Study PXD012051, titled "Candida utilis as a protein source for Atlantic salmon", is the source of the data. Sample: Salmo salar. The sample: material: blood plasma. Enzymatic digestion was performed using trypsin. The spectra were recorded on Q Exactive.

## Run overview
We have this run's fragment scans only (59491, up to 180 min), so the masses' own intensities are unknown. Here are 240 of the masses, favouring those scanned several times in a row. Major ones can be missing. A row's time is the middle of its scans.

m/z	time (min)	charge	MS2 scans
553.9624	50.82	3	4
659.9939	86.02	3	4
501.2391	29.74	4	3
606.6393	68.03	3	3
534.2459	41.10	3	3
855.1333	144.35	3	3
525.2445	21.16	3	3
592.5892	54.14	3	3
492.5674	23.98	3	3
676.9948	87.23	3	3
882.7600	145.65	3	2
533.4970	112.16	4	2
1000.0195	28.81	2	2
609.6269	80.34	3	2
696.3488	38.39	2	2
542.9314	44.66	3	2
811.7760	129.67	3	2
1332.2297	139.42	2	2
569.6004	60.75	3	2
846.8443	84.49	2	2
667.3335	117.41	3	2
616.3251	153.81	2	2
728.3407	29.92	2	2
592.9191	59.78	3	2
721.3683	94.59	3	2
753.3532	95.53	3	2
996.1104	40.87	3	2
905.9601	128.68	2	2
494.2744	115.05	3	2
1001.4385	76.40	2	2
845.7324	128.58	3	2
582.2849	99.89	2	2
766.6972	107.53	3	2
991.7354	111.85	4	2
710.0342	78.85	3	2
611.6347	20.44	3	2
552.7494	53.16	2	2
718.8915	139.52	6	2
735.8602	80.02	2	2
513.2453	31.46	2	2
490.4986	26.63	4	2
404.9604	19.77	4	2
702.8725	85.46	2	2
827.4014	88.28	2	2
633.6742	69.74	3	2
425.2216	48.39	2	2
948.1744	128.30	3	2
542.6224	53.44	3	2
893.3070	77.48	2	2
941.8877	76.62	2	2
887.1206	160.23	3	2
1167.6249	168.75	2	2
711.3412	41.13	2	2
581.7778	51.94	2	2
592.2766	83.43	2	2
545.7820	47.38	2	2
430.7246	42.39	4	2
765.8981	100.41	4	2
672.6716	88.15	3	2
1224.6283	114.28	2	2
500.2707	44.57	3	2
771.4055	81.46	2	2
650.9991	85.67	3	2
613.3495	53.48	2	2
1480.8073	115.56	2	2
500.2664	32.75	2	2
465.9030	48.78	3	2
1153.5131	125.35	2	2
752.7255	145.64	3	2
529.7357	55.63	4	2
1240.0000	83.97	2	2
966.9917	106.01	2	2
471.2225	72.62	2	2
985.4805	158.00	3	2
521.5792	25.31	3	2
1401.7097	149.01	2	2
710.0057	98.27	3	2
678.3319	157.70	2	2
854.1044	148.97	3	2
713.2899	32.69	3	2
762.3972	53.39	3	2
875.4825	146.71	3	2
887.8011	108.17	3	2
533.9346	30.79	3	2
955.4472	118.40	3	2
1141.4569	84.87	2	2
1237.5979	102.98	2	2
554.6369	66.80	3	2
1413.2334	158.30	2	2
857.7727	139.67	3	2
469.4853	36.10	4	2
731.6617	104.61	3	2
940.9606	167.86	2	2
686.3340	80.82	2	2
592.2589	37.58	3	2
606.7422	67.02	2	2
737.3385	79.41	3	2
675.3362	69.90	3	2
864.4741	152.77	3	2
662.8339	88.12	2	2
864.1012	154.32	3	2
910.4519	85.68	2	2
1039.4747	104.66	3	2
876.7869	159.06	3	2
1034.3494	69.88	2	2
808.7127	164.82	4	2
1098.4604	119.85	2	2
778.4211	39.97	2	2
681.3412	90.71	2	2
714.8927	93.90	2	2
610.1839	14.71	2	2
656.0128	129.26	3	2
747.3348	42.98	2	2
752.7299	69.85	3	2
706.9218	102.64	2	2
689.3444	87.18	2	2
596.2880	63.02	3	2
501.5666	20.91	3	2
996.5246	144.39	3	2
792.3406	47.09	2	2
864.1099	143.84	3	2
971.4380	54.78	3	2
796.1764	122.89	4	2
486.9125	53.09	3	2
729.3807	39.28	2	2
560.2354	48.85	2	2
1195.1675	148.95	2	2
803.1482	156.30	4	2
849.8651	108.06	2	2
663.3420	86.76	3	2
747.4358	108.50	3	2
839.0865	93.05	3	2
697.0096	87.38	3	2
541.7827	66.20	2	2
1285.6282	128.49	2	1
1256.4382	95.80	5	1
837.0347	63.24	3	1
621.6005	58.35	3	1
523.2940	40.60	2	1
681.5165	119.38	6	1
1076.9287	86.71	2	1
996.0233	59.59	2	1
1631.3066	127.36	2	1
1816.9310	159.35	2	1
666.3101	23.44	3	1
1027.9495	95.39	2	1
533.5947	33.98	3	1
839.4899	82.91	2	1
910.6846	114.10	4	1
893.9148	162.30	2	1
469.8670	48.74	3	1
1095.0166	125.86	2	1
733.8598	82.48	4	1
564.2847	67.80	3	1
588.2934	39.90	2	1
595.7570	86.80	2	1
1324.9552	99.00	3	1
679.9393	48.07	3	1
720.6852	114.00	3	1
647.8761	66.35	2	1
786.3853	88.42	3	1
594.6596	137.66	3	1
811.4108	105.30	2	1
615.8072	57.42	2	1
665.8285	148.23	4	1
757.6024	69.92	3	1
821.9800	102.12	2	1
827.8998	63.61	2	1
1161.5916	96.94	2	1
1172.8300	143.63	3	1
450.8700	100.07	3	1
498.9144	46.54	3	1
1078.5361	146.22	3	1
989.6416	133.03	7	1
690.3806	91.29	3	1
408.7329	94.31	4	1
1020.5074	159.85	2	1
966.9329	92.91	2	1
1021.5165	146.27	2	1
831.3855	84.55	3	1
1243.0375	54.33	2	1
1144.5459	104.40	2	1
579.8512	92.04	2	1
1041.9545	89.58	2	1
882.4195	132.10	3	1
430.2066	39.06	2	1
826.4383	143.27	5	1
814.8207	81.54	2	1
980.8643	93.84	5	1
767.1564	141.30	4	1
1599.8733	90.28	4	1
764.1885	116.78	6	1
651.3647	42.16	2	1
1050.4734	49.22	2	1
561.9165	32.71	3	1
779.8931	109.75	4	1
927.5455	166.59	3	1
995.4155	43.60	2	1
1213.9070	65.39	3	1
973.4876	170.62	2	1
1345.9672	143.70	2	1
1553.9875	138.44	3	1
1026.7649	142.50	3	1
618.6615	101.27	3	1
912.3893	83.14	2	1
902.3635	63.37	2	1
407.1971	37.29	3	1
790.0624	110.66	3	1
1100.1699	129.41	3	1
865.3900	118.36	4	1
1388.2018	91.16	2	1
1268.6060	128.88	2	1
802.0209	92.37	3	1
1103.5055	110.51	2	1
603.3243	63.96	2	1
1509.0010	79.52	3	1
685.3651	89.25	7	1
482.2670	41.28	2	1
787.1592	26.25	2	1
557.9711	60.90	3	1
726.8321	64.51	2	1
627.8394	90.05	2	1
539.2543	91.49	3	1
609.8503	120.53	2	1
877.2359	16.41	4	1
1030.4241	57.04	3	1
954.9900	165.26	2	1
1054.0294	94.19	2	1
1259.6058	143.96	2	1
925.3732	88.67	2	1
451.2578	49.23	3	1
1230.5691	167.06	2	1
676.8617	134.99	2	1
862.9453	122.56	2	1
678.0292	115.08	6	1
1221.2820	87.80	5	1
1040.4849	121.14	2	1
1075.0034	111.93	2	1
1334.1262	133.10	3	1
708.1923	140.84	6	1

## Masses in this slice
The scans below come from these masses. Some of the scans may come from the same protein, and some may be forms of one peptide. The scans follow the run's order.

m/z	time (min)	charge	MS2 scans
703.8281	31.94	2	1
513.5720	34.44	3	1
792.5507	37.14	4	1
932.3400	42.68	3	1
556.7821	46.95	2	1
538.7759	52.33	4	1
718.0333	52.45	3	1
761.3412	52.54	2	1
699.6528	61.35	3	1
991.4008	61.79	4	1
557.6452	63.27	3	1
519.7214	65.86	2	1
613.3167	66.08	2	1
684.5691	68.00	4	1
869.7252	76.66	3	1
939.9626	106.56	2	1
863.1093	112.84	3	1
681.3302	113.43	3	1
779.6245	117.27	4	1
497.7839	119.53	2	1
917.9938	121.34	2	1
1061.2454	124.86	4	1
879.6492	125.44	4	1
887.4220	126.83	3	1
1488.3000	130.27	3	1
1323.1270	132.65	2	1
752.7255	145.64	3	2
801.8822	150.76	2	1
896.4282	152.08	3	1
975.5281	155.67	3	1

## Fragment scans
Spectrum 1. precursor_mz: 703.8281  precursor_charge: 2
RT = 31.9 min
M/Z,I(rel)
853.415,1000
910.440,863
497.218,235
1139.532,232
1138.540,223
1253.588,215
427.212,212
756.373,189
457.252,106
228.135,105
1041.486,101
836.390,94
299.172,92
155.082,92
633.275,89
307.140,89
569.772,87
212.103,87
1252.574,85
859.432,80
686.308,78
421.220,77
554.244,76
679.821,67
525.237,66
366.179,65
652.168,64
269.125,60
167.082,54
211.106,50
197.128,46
Candidate: GPGGPMGPP[Oxidation]GEQGPR
Confidence: 98%
From: LOW QUALITY PROTEIN: collagen alpha-1(II) chain (LOC106583712, A0A1S3P801)
Annotation:
155.082: b2
212.103: b3
269.125: b4
366.179: b5
427.212: y8^2
457.252: y4
497.218: b6
554.244: b7
569.772: y11^2
633.275: b8-H2O
756.373: y7
836.390: y8-NH3
853.415: y8
910.440: y9
1041.486: y10
1138.540: y11
1252.574: y13

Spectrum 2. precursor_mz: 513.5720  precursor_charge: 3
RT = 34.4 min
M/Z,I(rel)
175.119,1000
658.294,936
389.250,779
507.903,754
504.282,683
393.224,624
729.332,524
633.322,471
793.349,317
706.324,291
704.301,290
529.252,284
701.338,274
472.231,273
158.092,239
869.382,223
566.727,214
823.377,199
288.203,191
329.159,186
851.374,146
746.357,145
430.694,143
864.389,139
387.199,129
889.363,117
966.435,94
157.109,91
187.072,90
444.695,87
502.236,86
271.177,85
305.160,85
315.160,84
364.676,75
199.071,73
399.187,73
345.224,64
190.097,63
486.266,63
Candidate: QGFRGEAC[Carbamidomethyl]EDTLR
Confidence: 99%
From: Complement component C8 alpha chain (c8a, A0A1S3LZ65)
Annotation:
157.109: y1-H2O
158.092: a2
175.119: y1
187.072: int GE
271.177: y2-NH3
288.203: y2
305.160: a3
329.159: b6-H2O^2
364.676: b7-H2O^2
389.250: y3
444.695: b8-H2O^2
472.231: b4-NH3
486.266: y4-H2O
504.282: y4
529.252: b5-NH3
566.727: b10-H2O^2
633.322: y5
658.294: b6-NH3
729.332: b7-NH3
746.357: b7
793.349: y6
864.389: y7
889.363: b8-NH3
Probable co-eluting peptide: RTEMDAFR, charge 2, m/z 513.25; its peaks: b3 387.199, y3 393.224, b6 704.301, b7 851.374, y7 869.382

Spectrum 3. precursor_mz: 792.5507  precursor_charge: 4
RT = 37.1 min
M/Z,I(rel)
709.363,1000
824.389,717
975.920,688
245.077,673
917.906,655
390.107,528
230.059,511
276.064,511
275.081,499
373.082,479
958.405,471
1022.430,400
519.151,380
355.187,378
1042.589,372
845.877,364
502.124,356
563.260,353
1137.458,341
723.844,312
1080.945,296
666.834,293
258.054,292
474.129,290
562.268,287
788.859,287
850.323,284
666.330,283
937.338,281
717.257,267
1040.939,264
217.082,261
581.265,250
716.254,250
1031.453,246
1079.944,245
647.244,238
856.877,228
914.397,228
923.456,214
Candidate: C[Carbamidomethyl]NDEVDC[Carbamidomethyl]DDESDEKDC[Carbamidomethyl]EQVDYRQDK as its M+1 isotope
Confidence: 99%
From: Complement component C8 alpha chain (c8a, A0A1S3LZ65)
Annotation:
217.082: int ES
245.077: int DE
258.054: b2-NH3
275.081: b2
276.064: int DC[Carbamidomethyl]
355.187: y5^2
373.082: b3-NH3
390.107: b3
502.124: b4-NH3
519.151: b4
563.260: int DYRQ
709.363: y5
824.389: y6
850.323: y20^3
856.877: y13^2
914.397: y14^2
923.456: y7
1022.430: y16^2
1079.944: y17^2
1137.458: y18^2

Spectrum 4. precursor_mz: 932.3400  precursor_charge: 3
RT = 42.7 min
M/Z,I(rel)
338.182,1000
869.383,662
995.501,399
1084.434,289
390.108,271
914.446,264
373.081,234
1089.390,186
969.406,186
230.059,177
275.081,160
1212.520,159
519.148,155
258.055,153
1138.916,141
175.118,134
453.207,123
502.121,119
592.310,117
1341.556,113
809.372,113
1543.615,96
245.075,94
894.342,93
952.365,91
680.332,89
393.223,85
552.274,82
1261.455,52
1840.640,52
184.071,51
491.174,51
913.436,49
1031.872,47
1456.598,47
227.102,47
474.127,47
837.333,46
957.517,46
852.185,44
Candidate: C[Carbamidomethyl]NDEVDC[Carbamidomethyl]DDESDEKDC[Carbamidomethyl]EQVDYR
Confidence: 99%
From: Complement component C8 alpha chain (c8a, A0A1S3LZ65)
Annotation:
175.118: y1
245.075: int DE
258.055: b2-NH3
275.081: b2
338.182: y2
373.081: b3-NH3
390.108: b3
453.207: y3
502.121: b4-NH3
519.148: b4
552.274: y4
680.332: y5
809.372: y6
894.342: y14^2
952.365: y7-NH3
969.406: y7
1031.872: y16^2
1084.434: y8
1089.390: y17^2
1138.916: y18^2
1212.520: y9
1341.556: y10
1456.598: y11
1543.615: y12

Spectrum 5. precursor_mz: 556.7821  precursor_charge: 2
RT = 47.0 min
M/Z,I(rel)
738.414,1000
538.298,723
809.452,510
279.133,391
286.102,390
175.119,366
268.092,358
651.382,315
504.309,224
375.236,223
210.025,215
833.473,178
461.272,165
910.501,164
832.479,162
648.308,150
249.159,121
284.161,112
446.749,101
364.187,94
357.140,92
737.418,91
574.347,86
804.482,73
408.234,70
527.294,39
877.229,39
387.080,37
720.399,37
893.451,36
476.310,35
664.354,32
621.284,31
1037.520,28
Candidate: DSTASIYVTR
Confidence: 99%
From: Cadherin-11 (LOC106561988, A0A1S3KTK4)
Annotation:
175.119: y1
286.102: b3-H2O
357.140: b4-H2O
364.187: int SIY
375.236: y3
446.749: y8-H2O^2
538.298: y4
651.382: y5
720.399: y6-H2O
738.414: y6
809.452: y7
910.501: y8

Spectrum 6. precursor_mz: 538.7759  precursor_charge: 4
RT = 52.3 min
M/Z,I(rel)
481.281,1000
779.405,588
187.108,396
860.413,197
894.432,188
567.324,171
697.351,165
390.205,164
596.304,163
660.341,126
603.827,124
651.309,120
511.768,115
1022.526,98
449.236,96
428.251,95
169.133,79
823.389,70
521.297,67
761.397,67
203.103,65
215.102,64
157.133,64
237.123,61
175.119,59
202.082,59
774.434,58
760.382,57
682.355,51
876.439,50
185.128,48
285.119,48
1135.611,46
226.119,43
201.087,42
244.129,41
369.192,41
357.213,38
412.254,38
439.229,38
Candidate: GGSTESSGGLLAIKDPDTYRK
Confidence: 90%
From: Complement component C8 alpha chain (c8a, A0A1S3LZ65)
Annotation:
202.082: b3
285.119: b4-H2O
357.213: int IKD
390.205: y6^2
428.251: int AIKD
511.768: y8^2
567.324: y4
603.827: y10^2
682.355: y5
761.397: y6-H2O
779.405: y6
894.432: y7
1022.526: y8
1135.611: y9

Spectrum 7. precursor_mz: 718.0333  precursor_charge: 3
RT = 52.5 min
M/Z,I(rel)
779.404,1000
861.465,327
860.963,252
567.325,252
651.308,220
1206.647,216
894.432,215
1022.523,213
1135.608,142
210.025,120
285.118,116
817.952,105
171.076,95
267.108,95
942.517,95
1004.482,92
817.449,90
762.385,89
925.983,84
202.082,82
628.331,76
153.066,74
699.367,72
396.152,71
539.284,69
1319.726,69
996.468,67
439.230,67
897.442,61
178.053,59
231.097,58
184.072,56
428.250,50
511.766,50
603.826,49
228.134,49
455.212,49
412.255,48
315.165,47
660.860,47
The same neutral mass as scan 6, in a different charge state and at about the same time. The peaks in common include that scan's b3, y4, y6, y7, y8, y8^2, y9 and y10^2.
Candidate: GGSTESSGGLLAIKDPDTYRK
Confidence: 99%
From: Complement component C8 alpha chain (c8a, A0A1S3LZ65)
Annotation:
184.072: b3-H2O
202.082: b3
228.134: int GGL
231.097: int TE
285.118: b4-H2O
315.165: int SGGL
428.250: int AIKD
511.766: y8^2
567.325: y4
603.826: y10^2
779.404: y6
817.449: y15^2
817.952: y15^2 13C
860.963: y16^2
861.465: y16^2 13C
894.432: y7
1022.523: y8
1135.608: y9
1206.647: y10
1319.726: y11

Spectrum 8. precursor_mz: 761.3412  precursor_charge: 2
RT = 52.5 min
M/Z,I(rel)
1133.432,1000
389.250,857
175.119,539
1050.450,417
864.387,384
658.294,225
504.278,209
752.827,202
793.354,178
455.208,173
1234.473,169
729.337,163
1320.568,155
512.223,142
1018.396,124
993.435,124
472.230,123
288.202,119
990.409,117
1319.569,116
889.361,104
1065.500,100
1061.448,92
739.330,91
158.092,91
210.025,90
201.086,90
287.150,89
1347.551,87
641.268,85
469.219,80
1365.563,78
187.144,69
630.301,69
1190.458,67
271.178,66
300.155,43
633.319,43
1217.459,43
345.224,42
Compared with scan 2, this peptide measures about 17.03 Da lighter. The peaks in common include that scan's y1, y2, y3, y4, y5, y6 and y7. Moved by the same mass: that scan's b7 to 729.337.
Candidate: [Gln->pyro-Glu]-QGFRGEAC[Carbamidomethyl]EDTLR
Confidence: 99%
From: Complement component C8 alpha chain (c8a, A0A1S3LZ65)
Annotation:
158.092: y1-NH3
175.119: y1
201.086: int EA
271.178: y2-NH3
288.202: y2
389.250: y3
455.208: b4-NH3
472.230: b4
504.278: y4
512.223: b5-NH3
630.301: a6
633.319: y5
641.268: b6-NH3
658.294: b6
729.337: b7
752.827: precursor-NH3^2
793.354: y6
864.387: y7
889.361: b8
990.409: a9
993.435: y8
1018.396: b9
1050.450: y9
1133.432: b10
1217.459: b11-NH3
1234.473: b11
1319.569: a12
1320.568: a12 13C
1347.551: b12

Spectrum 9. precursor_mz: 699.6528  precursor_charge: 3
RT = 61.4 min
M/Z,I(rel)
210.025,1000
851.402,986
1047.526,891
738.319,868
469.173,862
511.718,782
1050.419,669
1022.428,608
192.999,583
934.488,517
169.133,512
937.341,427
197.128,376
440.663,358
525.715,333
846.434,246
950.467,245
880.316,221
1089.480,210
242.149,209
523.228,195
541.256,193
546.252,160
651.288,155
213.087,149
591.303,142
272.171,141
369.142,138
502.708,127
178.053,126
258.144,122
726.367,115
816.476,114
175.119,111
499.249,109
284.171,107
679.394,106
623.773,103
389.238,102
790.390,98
Candidate: C[Pyro-carbamidomethyl]APC[Carbamidomethyl]RHDGIPVLSQTSC[Carbamidomethyl]R
Confidence: 65%
From: Complement component C8 alpha chain (c8a, A0A1S3LZ65), if the peptide is right
Annotation:
169.133: int PV-CO
175.119: y1
197.128: int PV
440.663: b7^2
469.173: b8^2
523.228: y4
525.715: b9^2
623.773: b11^2
651.288: y5
738.319: y6
851.402: y7
880.316: b7
937.341: b8
950.467: y8
1022.428: a9
1047.526: y9
1050.419: b9

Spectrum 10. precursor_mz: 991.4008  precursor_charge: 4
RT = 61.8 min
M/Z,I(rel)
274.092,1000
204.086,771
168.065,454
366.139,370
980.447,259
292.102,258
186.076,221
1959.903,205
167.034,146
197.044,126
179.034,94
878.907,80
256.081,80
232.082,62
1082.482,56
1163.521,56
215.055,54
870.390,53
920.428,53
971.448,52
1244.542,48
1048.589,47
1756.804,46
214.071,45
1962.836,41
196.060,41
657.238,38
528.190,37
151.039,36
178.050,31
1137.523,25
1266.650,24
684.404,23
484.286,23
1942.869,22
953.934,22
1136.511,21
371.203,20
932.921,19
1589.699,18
Candidate: DN[Glycan:HexNAc4Hex5NeuAc2]C[Carbamidomethyl]TSMGGHLSILHSK as its M+1 isotope
Confidence: 90%
From: C type lectin receptor B isoform X1 (LOC100136447, A0ABM3ERE1)
Annotation:
168.065: HexNAc-2H2O oxonium
186.076: HexNAc-H2O oxonium
204.086: HexNAc oxonium
274.092: NeuAc-H2O oxonium
292.102: NeuAc oxonium
366.139: HexHexNAc oxonium
371.203: y3
484.286: y4
528.190: Hex2HexNAc oxonium
657.238: HexHexNAcNeuAc oxonium
684.404: y6
878.907: Y0^2
980.447: Y1^2
1048.589: y10
1266.650: y12
1756.804: Y0
1959.903: Y1

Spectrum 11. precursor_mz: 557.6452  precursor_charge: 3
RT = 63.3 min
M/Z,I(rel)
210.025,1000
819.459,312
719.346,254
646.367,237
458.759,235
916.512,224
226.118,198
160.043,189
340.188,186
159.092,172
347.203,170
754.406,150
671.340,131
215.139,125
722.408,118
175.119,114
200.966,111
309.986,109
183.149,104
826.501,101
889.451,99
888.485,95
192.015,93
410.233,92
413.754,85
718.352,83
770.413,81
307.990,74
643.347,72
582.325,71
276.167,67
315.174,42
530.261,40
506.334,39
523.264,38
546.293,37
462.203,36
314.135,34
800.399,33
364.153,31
Candidate: ATNKPLEPPSEFIVK as its M+1 isotope
Confidence: 90%
From: Cadherin-11 (LOC106561988, A0A1S3KTK4)
Annotation:
314.135: int PSE
340.188: int PLE
410.233: y7^2
458.759: y8^2
506.334: y4
671.340: int PPSEFI
722.408: y6
754.406: b7
819.459: y7
916.512: y8

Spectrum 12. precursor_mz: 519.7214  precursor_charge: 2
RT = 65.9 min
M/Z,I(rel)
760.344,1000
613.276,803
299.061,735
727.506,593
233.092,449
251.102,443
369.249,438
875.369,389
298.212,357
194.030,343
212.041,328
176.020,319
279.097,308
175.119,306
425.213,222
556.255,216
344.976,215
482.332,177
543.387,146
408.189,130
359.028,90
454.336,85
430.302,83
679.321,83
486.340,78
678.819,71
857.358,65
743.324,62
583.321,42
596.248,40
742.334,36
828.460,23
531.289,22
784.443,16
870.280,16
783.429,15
Candidate: YDFGMYSR
Confidence: 99%
From: Complement component C8 alpha chain (c8a, A0A1S3LZ65)
Annotation:
175.119: y1
251.102: a2
279.097: b2
408.189: y3-NH3
425.213: y3
556.255: y4
596.248: y5-NH3
613.276: y5
742.334: y6-H2O
743.324: y6-NH3
760.344: y6
857.358: y7-H2O
875.369: y7

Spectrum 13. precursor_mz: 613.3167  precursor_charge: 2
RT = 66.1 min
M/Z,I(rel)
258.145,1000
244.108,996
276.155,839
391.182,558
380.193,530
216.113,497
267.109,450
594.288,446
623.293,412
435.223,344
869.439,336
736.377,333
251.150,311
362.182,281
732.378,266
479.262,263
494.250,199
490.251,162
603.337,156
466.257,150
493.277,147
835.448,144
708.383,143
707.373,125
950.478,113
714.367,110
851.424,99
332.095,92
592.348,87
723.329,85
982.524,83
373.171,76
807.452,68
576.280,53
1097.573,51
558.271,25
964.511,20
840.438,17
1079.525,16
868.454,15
Candidate: GWLHELVN[Deamidated]EK
Confidence: 99%
From: C type lectin receptor B isoform X1 (LOC100136447, A0ABM3ERE1)
Annotation:
216.113: a2
244.108: b2
251.150: int LH
258.145: y2-H2O
267.109: int HE
276.155: y2
362.182: int LHE-H2O
373.171: y3-H2O
380.193: int LHE
391.182: y3
435.223: y7^2
466.257: a4
479.262: int HELV
490.251: y4
493.277: int LHEL
494.250: b4
603.337: y5
623.293: b5
708.383: a6
714.367: y6-H2O
732.378: y6
736.377: b6
807.452: a7
835.448: b7
851.424: y7-H2O
869.439: y7
950.478: b8
964.511: y8-H2O
982.524: y8
1079.525: b9

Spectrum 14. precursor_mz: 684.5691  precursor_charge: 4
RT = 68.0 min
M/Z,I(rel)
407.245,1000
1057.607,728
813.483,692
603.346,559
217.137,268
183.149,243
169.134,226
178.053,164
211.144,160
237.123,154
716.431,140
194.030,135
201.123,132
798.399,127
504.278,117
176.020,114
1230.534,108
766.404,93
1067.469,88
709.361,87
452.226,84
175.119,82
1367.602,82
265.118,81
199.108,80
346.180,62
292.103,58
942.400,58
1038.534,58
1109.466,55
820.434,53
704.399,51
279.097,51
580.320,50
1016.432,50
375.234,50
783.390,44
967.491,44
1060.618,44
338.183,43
Candidate: KLIYDAFC[Carbamidomethyl]ENLHYNEDEKNYR as its M+1 isotope
Confidence: 85%
Not ruled out: KLIYDAFC[Carbamidomethyl]EN[Deamidated]LHYNEDEKNYR 10%
A deamidated peptide is hard to tell from a heavier isotope of the unmodified one.
From: Complement component C8 alpha chain (c8a, A0A1S3LZ65)
Annotation under the best match:
169.134: b3-H2O^2
175.119: y1
237.123: y5^3
338.183: y2
346.180: y5-H2O^2
452.226: y3
580.320: y4
704.399: b6
709.361: y5
942.400: y14^2
1067.469: y8
1230.534: y9
1367.602: y10

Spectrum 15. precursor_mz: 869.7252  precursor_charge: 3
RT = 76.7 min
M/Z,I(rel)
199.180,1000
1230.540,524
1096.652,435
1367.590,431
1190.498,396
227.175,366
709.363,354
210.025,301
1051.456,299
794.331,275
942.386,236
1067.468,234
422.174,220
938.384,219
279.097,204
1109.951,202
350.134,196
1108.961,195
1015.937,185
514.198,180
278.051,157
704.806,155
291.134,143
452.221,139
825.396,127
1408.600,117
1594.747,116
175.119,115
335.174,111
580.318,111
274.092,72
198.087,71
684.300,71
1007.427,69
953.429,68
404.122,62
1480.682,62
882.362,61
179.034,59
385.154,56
Candidate: LIYDAFC[Carbamidomethyl]ENLHYNEDEKNYR as its M+1 isotope
Confidence: 99%
From: Complement component C8 alpha chain (c8a, A0A1S3LZ65)
Annotation:
175.119: y1
199.180: a2
227.175: b2
279.097: int YD
350.134: int YDA
404.122: int C[Carbamidomethyl]EN
452.221: y3
580.318: y4
684.300: y10^2
709.363: y5
942.386: y14^2
953.429: y7
1007.427: y15-NH3^2
1015.937: y15^2
1051.456: y16^2
1067.468: y8
1108.961: y17^2
1190.498: y18^2
1230.540: y9
1367.590: y10
1480.682: y11
1594.747: y12

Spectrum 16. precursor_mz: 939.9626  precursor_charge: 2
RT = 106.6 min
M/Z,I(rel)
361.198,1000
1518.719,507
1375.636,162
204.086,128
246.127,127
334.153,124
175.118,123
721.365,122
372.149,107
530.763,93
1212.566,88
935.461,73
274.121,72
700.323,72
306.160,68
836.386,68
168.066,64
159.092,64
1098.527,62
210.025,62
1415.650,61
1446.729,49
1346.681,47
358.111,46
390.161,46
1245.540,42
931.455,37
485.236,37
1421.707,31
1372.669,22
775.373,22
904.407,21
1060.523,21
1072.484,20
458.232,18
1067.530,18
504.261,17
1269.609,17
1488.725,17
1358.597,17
Candidate: FWIGLSDRELEGDWR
Confidence: 99%
From: C type lectin receptor B isoform X1 (LOC100136447, A0ABM3ERE1)
Annotation:
159.092: W immonium
175.118: y1
306.160: a2
334.153: b2
361.198: y2
504.261: b4
530.763: y8^2
775.373: y6
904.407: y7
931.455: precursor-NH3^2
1060.523: y8
1245.540: y10-NH3
1346.681: b11
1375.636: y11
1415.650: y12-NH3
1518.719: b13

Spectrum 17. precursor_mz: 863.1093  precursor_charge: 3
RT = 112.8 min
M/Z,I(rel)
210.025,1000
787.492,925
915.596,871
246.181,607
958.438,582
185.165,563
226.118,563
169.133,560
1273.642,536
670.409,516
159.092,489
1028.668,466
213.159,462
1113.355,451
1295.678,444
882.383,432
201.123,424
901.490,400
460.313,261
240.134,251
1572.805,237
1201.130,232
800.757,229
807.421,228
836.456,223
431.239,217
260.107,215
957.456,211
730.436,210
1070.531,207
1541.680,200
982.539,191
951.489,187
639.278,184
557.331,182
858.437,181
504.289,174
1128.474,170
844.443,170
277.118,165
Candidate: STGSYEKEMDGSSSLIKDIVTLVK
Confidence: 90%
From: Complement component C8 alpha chain (c8a, A0A1S3LZ65)
Annotation:
246.181: y2
460.313: y4
730.436: y14^2
787.492: y7
882.383: b8
915.596: y8
958.438: b18^2
1028.668: y9

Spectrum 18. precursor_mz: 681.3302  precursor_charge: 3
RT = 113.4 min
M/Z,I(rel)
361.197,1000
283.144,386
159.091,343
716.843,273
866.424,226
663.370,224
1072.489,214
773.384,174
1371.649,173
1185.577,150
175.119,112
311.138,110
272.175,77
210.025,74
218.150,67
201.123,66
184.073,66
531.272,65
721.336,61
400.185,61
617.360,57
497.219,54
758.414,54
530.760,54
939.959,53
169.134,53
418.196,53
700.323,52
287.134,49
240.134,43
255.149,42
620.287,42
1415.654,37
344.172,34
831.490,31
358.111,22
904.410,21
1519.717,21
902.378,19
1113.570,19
Against scan 16, this peptide measures about 163.06 Da heavier. Recurring here: scan 16's y1, y2, y7 and y8^2. Moved by the same mass: that scan's b2 to 497.219 (b3 here).
Candidate: YFWIGLSDRELEGDWR
Confidence: 99%
From: C type lectin receptor B isoform X1 (LOC100136447, A0ABM3ERE1)
Annotation:
159.091: W immonium
175.119: y1
201.123: int LS
283.144: a2
311.138: b2
344.172: y2-NH3
361.197: y2
497.219: b3
530.760: y8^2
716.843: y12^2
773.384: y13^2
866.424: y14^2
904.410: y7
939.959: y15^2
1415.654: y12-NH3

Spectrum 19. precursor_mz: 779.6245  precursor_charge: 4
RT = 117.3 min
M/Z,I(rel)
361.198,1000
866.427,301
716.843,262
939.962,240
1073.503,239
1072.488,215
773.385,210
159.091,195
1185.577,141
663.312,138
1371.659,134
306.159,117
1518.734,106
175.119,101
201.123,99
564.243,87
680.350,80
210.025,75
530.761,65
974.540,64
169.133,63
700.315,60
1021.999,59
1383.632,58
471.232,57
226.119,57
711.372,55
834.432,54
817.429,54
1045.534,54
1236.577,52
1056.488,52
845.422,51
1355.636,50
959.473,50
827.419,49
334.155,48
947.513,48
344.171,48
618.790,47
Candidate: EANRIGGFNNYFWIGLSDRELEGDWR as its M+1 isotope
Confidence: 90%
From: C type lectin receptor B isoform X1 (LOC100136447, A0ABM3ERE1)
Annotation:
159.091: W immonium
175.119: y1
201.123: int LS
306.159: int FW-CO
334.155: int FW
344.171: y2-NH3
361.198: y2
471.232: b4
530.761: y8^2
618.790: b11^2
680.350: b7-H2O
716.843: y12^2
773.385: y13^2
817.429: a8
827.419: b8-H2O
845.422: b8
866.427: y14^2
939.962: y15^2
959.473: b9
1056.488: b10-NH3
1073.503: b10
1236.577: b11
1383.632: b12

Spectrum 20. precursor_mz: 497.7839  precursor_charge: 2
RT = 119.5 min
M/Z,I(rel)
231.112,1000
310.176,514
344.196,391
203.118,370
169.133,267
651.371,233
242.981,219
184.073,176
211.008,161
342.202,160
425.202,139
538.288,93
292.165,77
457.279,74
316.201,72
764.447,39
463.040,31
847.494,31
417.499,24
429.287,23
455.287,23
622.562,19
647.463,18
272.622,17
Candidate: unassigned

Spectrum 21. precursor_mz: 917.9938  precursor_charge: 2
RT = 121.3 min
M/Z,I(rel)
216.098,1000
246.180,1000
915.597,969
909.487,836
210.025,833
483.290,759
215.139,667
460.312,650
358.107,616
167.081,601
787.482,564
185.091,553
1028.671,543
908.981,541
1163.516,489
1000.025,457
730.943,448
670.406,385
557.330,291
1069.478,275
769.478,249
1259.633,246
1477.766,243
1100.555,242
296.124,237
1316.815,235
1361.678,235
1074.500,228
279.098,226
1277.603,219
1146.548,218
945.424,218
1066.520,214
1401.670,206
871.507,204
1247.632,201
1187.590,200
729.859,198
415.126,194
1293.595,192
Relative to scan 17, this peptide measures about 752.33 Da lighter. Recurring here: scan 17's y2, y4, y7, y8 and y9.
Candidate: EMDGSSSLIKDIVTLVK
Confidence: 90%
From: Complement component C8 alpha chain (c8a, A0A1S3LZ65)
Annotation:
215.139: int TL
246.180: y2
358.107: b3-H2O
415.126: b4-H2O
460.312: y4
729.859: b14-H2O^2
769.478: y7-H2O
787.482: y7
908.981: precursor-H2O^2
909.487: precursor-NH3^2
915.597: y8
1028.671: y9
1163.516: b11

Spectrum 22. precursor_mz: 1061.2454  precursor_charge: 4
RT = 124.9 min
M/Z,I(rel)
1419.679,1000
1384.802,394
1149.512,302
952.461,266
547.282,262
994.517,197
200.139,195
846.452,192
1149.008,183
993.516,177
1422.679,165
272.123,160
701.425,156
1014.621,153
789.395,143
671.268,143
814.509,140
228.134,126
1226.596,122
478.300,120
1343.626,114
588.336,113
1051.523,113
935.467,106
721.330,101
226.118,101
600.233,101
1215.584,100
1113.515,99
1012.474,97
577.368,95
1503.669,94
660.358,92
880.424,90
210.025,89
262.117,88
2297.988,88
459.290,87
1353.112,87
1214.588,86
Candidate: GTQGFNILTGEFVDHVLDPQYYGGQC[Carbamidomethyl]EYVYNGEWRK as its M+2 isotope
Confidence: 55%
From: Complement component C8 alpha chain (c8a, A0A1S3LZ65), if the peptide is right
Annotation:
789.395: y6
952.461: y7
1012.474: b19-NH3^2
1051.523: y8
1149.008: y18^2
1149.512: y18^2 13C
1214.588: y9
1215.584: y9 13C
1343.626: y10
1503.669: y11

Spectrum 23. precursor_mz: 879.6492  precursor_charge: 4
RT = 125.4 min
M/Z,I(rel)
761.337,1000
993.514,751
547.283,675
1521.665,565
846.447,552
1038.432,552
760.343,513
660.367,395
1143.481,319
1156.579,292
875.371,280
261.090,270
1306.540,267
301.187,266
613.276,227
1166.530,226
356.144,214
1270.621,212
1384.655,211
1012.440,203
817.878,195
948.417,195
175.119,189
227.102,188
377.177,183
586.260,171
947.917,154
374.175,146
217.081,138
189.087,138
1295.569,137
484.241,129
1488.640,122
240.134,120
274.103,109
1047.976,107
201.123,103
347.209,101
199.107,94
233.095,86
Candidate: SEGLMLHEDMYLSLMELPEEKYDFGMYSR as its M+2 isotope
Confidence: 99%
From: Complement component C8 alpha chain (c8a, A0A1S3LZ65)
Annotation:
175.119: y1
189.087: a2
199.107: int PE-CO
201.123: int LS
217.081: b2
227.102: int PE
233.095: int ME-CO
261.090: int ME
274.103: b3
356.144: int PEE
374.175: int LME
484.241: int PEEK
613.276: y5
760.343: y6
761.337: y12^2
817.878: y13^2
875.371: y7
947.917: y15^2
948.417: y15^2 13C
1012.440: b9
1038.432: y8
1047.976: y17^2
1143.481: b10
1166.530: y9
1295.569: y10
1306.540: b11
1488.640: b13-H2O
1521.665: y12

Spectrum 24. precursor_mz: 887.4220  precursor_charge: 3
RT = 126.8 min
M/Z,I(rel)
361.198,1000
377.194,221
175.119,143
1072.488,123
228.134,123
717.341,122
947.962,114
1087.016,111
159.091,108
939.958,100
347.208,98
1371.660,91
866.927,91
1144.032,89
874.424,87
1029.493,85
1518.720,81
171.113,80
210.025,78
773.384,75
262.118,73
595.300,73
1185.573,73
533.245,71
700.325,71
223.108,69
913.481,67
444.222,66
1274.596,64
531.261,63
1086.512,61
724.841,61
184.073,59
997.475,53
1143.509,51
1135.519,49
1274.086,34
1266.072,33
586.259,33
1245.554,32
Against scan 18, this peptide measures about 618.28 Da heavier. Shared peaks include that scan's y1, y2 and y13^2.
Candidate: IGGFNNYFW[Oxidation]IGLSDRELEGDWR
Confidence: 60%
From: C type lectin receptor B isoform X1 (LOC100136447, A0ABM3ERE1), if the peptide is right
Annotation:
159.091: W immonium
171.113: b2
175.119: y1
228.134: b3
262.118: int FN
361.198: y2
533.245: y4
586.259: b6-NH3
773.384: y13^2
874.424: y14^2
947.962: y15^2
1029.493: y16^2
1086.512: y17^2
1087.016: y17^2 13C
1274.086: y21^2
1274.596: y21^2 13C

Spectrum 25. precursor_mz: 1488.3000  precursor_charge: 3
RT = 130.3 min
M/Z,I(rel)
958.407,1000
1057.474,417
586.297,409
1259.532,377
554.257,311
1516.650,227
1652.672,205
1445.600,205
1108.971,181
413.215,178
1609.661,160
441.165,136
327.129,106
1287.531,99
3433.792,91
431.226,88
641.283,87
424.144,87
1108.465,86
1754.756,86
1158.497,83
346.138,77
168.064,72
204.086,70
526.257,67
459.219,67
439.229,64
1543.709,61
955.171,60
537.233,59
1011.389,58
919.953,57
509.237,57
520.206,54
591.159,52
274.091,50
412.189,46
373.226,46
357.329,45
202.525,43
Candidate: QFSLEPDNNISGGVEGEDC[Carbamidomethyl]VVMESNTHAWSDVPC[Carbamidomethyl]DFTYR as its M+1 isotope
Confidence: 20%
Not ruled out: QFSLEPDN[Deamidated]NISGGVEGEDC[Carbamidomethyl]VVMESNTHAWSDVPC[Carbamidomethyl]DFTYR 20%; QFSLEPDNN[Deamidated]ISGGVEGEDC[Carbamidomethyl]VVMESNTHAWSDVPC[Carbamidomethyl]DFTYR 15%; QFSLEPDNNISGGVEGEDC[Carbamidomethyl]VVMESN[Deamidated]THAWSDVPC[Carbamidomethyl]DFTYR 15%
From: C type lectin receptor B isoform X1 (LOC100136447, A0ABM3ERE1), if the peptide is right
Annotation under the best match:
327.129: int PDN
346.138: b3-NH3
412.189: int FTY
439.229: y3
459.219: b4-NH3
554.257: int PDNNI
586.297: y4
641.283: int PDNNIS
958.407: y7
1057.474: y8
1108.465: y18^2
1108.971: y18^2 13C
1259.532: y10
1445.600: y11
1516.650: y12
1652.672: y29^2
1754.756: y14

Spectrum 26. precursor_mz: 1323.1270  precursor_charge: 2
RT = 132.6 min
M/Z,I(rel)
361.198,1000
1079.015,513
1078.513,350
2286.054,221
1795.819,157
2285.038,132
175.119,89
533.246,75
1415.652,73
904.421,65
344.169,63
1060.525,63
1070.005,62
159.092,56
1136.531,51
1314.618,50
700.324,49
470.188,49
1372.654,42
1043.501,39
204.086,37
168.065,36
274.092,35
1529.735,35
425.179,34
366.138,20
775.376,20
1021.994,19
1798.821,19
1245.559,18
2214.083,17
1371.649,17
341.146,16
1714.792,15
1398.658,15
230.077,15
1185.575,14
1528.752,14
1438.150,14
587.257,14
Compared with scan 18, the neutral mass is about 603.27 Da heavier. Recurring here: that scan's y1, y2 and y7.
Candidate: IGGFN[Deamidated]NYFWIGLSDRELEGDWR
Confidence: 85%
From: C type lectin receptor B isoform X1 (LOC100136447, A0ABM3ERE1)
Annotation:
159.092: W immonium
175.119: y1
230.077: int N[Deamidated]N
344.169: y2-NH3
361.198: y2
425.179: int NYF
533.246: y4
775.376: y6
904.421: y7
1043.501: y8-NH3
1060.525: y8
1070.005: y17-NH3^2
1078.513: y17^2
1079.015: y17^2 13C
1245.559: y10-NH3
1314.618: precursor-NH3^2
1415.652: y12-NH3
1528.752: y13-NH3
2285.038: b20
2286.054: b20 13C

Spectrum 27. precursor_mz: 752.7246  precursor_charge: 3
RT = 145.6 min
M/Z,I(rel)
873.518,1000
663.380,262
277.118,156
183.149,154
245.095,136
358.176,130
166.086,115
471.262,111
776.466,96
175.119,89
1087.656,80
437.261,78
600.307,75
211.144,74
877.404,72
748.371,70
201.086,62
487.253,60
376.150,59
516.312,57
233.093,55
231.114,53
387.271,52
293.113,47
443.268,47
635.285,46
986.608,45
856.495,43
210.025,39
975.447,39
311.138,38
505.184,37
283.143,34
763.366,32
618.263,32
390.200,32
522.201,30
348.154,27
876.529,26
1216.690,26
Candidate: YNPM[Oxidation]LIEYETLPIFELVR
Confidence: 99%
From: Complement component C8 alpha chain (c8a, A0A1S3LZ65)
Annotation:
175.119: y1
183.149: int LP-CO
211.144: int LP
245.095: int PM[Oxidation]
277.118: int FE
293.113: int EY
358.176: int PM[Oxidation]L
387.271: y3
390.200: int IFE
437.261: y7^2
471.262: int PM[Oxidation]LI
487.253: int PIFE
516.312: y4
522.201: b4
600.307: int PM[Oxidation]LIE
618.263: b5-NH3
635.285: b5
663.380: y5
748.371: b6
763.366: int PM[Oxidation]LIEY
776.466: y6
856.495: y7-NH3
873.518: y7
877.404: b7
986.608: y8
1087.656: y9
1216.690: y10

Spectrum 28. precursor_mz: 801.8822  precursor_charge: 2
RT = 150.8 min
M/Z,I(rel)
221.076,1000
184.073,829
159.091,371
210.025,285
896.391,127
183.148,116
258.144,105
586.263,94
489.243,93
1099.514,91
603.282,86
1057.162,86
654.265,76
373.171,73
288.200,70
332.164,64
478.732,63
Candidate: IGGFNNYFWIGLSD
Confidence: 90%
From: C type lectin receptor B isoform X1 (LOC100136447, A0ABM3ERE1)
Annotation:
159.091: W immonium
221.076: y2
258.144: int GLS
373.171: y4-H2O
489.243: b5
586.263: b6-NH3
603.282: b6
896.391: b8-NH3
1099.514: b9

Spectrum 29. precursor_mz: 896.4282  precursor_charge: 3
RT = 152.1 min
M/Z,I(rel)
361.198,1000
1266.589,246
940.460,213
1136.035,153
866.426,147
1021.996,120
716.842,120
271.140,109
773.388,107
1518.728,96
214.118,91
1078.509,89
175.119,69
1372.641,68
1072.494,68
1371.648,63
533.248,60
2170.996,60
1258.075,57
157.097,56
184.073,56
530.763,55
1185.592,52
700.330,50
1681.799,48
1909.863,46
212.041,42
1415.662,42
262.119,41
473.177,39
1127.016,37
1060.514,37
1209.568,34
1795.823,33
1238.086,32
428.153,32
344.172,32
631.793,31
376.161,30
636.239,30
Compared with scan 26, this peptide measures about 42.02 Da heavier. The peaks in common include that scan's y1, y2, y4, y8 and y17^2.
Candidate: [Carbamyl]-IGGFNNYFWIGLSDRELEGDWR
Confidence: 85%
From: C type lectin receptor B isoform X1 (LOC100136447, A0ABM3ERE1)
Annotation:
157.097: b1
175.119: y1
214.118: b2
262.119: int FN
271.140: b3
344.172: y2-NH3
361.198: y2
376.161: int FNN
530.763: y8^2
533.248: y4
631.793: y10^2
716.842: y12^2
773.388: y13^2
866.426: y14^2
1060.514: y8
1078.509: y17^2
1127.016: y18-NH3^2
1415.662: y12-NH3

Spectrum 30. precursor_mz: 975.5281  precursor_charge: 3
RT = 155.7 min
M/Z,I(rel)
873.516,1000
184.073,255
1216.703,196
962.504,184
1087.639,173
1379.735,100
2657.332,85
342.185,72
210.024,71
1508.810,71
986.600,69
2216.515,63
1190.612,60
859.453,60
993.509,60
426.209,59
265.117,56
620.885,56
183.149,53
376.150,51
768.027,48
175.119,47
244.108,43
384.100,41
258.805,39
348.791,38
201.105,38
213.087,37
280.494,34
Compared with scan 27, this peptide measures about 668.41 Da heavier. Shared peaks include scan 27's y1, y7, y8, y9 and y10. Moved by the same mass: that scan's b4 to 1190.612 (b10 here).
Candidate: WGLSLKYNPMLIEYETLPIFELVR
Confidence: 90%
From: Complement component C8 alpha chain (c8a, A0A1S3LZ65)
Annotation:
175.119: y1
244.108: b2
342.185: int PML
426.209: b4-H2O
873.516: y7
962.504: b8
986.600: y8
1087.639: y9
1190.612: b10
1216.703: y10
1379.735: y11
1508.810: y12

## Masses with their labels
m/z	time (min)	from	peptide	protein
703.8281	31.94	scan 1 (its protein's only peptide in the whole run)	GPGGPMGPP[Oxidation]GEQGPR	LOW QUALITY PROTEIN: collagen alpha-1(II) chain (A0A1S3P801) (rests on one peptide)
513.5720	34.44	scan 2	QGFRGEAC[Carbamidomethyl]EDTLR	c8a
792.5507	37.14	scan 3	C[Carbamidomethyl]NDEVDC[Carbamidomethyl]DDESDEKDC[Carbamidomethyl]EQVDYRQDK as its M+1 isotope	c8a
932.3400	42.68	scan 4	C[Carbamidomethyl]NDEVDC[Carbamidomethyl]DDESDEKDC[Carbamidomethyl]EQVDYR	c8a
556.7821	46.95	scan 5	DSTASIYVTR	Cadherin-11 (A0A1S3KTK4)
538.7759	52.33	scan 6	GGSTESSGGLLAIKDPDTYRK	c8a
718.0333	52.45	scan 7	GGSTESSGGLLAIKDPDTYRK	c8a
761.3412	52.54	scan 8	[Gln->pyro-Glu]-QGFRGEAC[Carbamidomethyl]EDTLR	c8a
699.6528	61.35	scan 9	C[Pyro-carbamidomethyl]APC[Carbamidomethyl]RHDGIPVLSQTSC[Carbamidomethyl]R (uncertain)	c8a, if the peptide is right
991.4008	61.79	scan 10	DN[Glycan:HexNAc4Hex5NeuAc2]C[Carbamidomethyl]TSMGGHLSILHSK as its M+1 isotope	C type lectin receptor B isoform X1 (A0ABM3ERE1)
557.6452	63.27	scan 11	ATNKPLEPPSEFIVK as its M+1 isotope	Cadherin-11 (A0A1S3KTK4)
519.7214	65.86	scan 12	YDFGMYSR	c8a
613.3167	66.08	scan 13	GWLHELVN[Deamidated]EK	C type lectin receptor B isoform X1 (A0ABM3ERE1)
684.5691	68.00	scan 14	KLIYDAFC[Carbamidomethyl]ENLHYNEDEKNYR as its M+1 isotope	c8a
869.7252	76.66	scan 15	LIYDAFC[Carbamidomethyl]ENLHYNEDEKNYR as its M+1 isotope	c8a
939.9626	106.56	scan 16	FWIGLSDRELEGDWR	C type lectin receptor B isoform X1 (A0ABM3ERE1)
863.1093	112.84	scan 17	STGSYEKEMDGSSSLIKDIVTLVK	c8a
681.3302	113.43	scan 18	YFWIGLSDRELEGDWR	C type lectin receptor B isoform X1 (A0ABM3ERE1)
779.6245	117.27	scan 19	EANRIGGFNNYFWIGLSDRELEGDWR as its M+1 isotope	C type lectin receptor B isoform X1 (A0ABM3ERE1)
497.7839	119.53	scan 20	unknown	-
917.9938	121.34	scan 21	EMDGSSSLIKDIVTLVK	c8a
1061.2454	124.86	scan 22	GTQGFNILTGEFVDHVLDPQYYGGQC[Carbamidomethyl]EYVYNGEWRK as its M+2 isotope (uncertain)	c8a, if the peptide is right
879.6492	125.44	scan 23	SEGLMLHEDMYLSLMELPEEKYDFGMYSR as its M+2 isotope	c8a
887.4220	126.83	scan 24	IGGFNNYFW[Oxidation]IGLSDRELEGDWR (uncertain)	C type lectin receptor B isoform X1 (A0ABM3ERE1), if the peptide is right
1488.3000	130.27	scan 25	QFSLEPDNNISGGVEGEDC[Carbamidomethyl]VVMESNTHAWSDVPC[Carbamidomethyl]DFTYR as its M+1 isotope (only a guess)	C type lectin receptor B isoform X1 (A0ABM3ERE1), if the peptide is right
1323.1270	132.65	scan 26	IGGFN[Deamidated]NYFWIGLSDRELEGDWR	C type lectin receptor B isoform X1 (A0ABM3ERE1)
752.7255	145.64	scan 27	YNPM[Oxidation]LIEYETLPIFELVR	c8a
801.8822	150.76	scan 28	IGGFNNYFWIGLSD	C type lectin receptor B isoform X1 (A0ABM3ERE1)
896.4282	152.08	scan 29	[Carbamyl]-IGGFNNYFWIGLSDRELEGDWR	C type lectin receptor B isoform X1 (A0ABM3ERE1)
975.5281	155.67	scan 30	WGLSLKYNPMLIEYETLPIFELVR	c8a

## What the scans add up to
- Scans 2, 3, 4, 6, 7, 8, 12, 14, 15, 17, 21, 23, 27 and 30: 12 peptides of Complement component C8 alpha chain (c8a, A0A1S3LZ65). These scans cover residues 147-171, 219-239, 331-359, 432-500 and 553-565 of its 615 residues. Scans 9 and 22 may belong here too.
- Scans 5 and 11: 2 peptides of Cadherin-11 (LOC106561988, A0A1S3KTK4). These scans cover residues 138-152 and 548-557 of its 796 residues.
- Scans 10, 13, 16, 18, 19, 26, 28 and 29: 7 peptides of C type lectin receptor B isoform X1 (LOC100136447, A0ABM3ERE1). These scans cover residues 116-125, 141-156 and 165-190 of its 255 residues. Scans 24 and 25 may belong here too.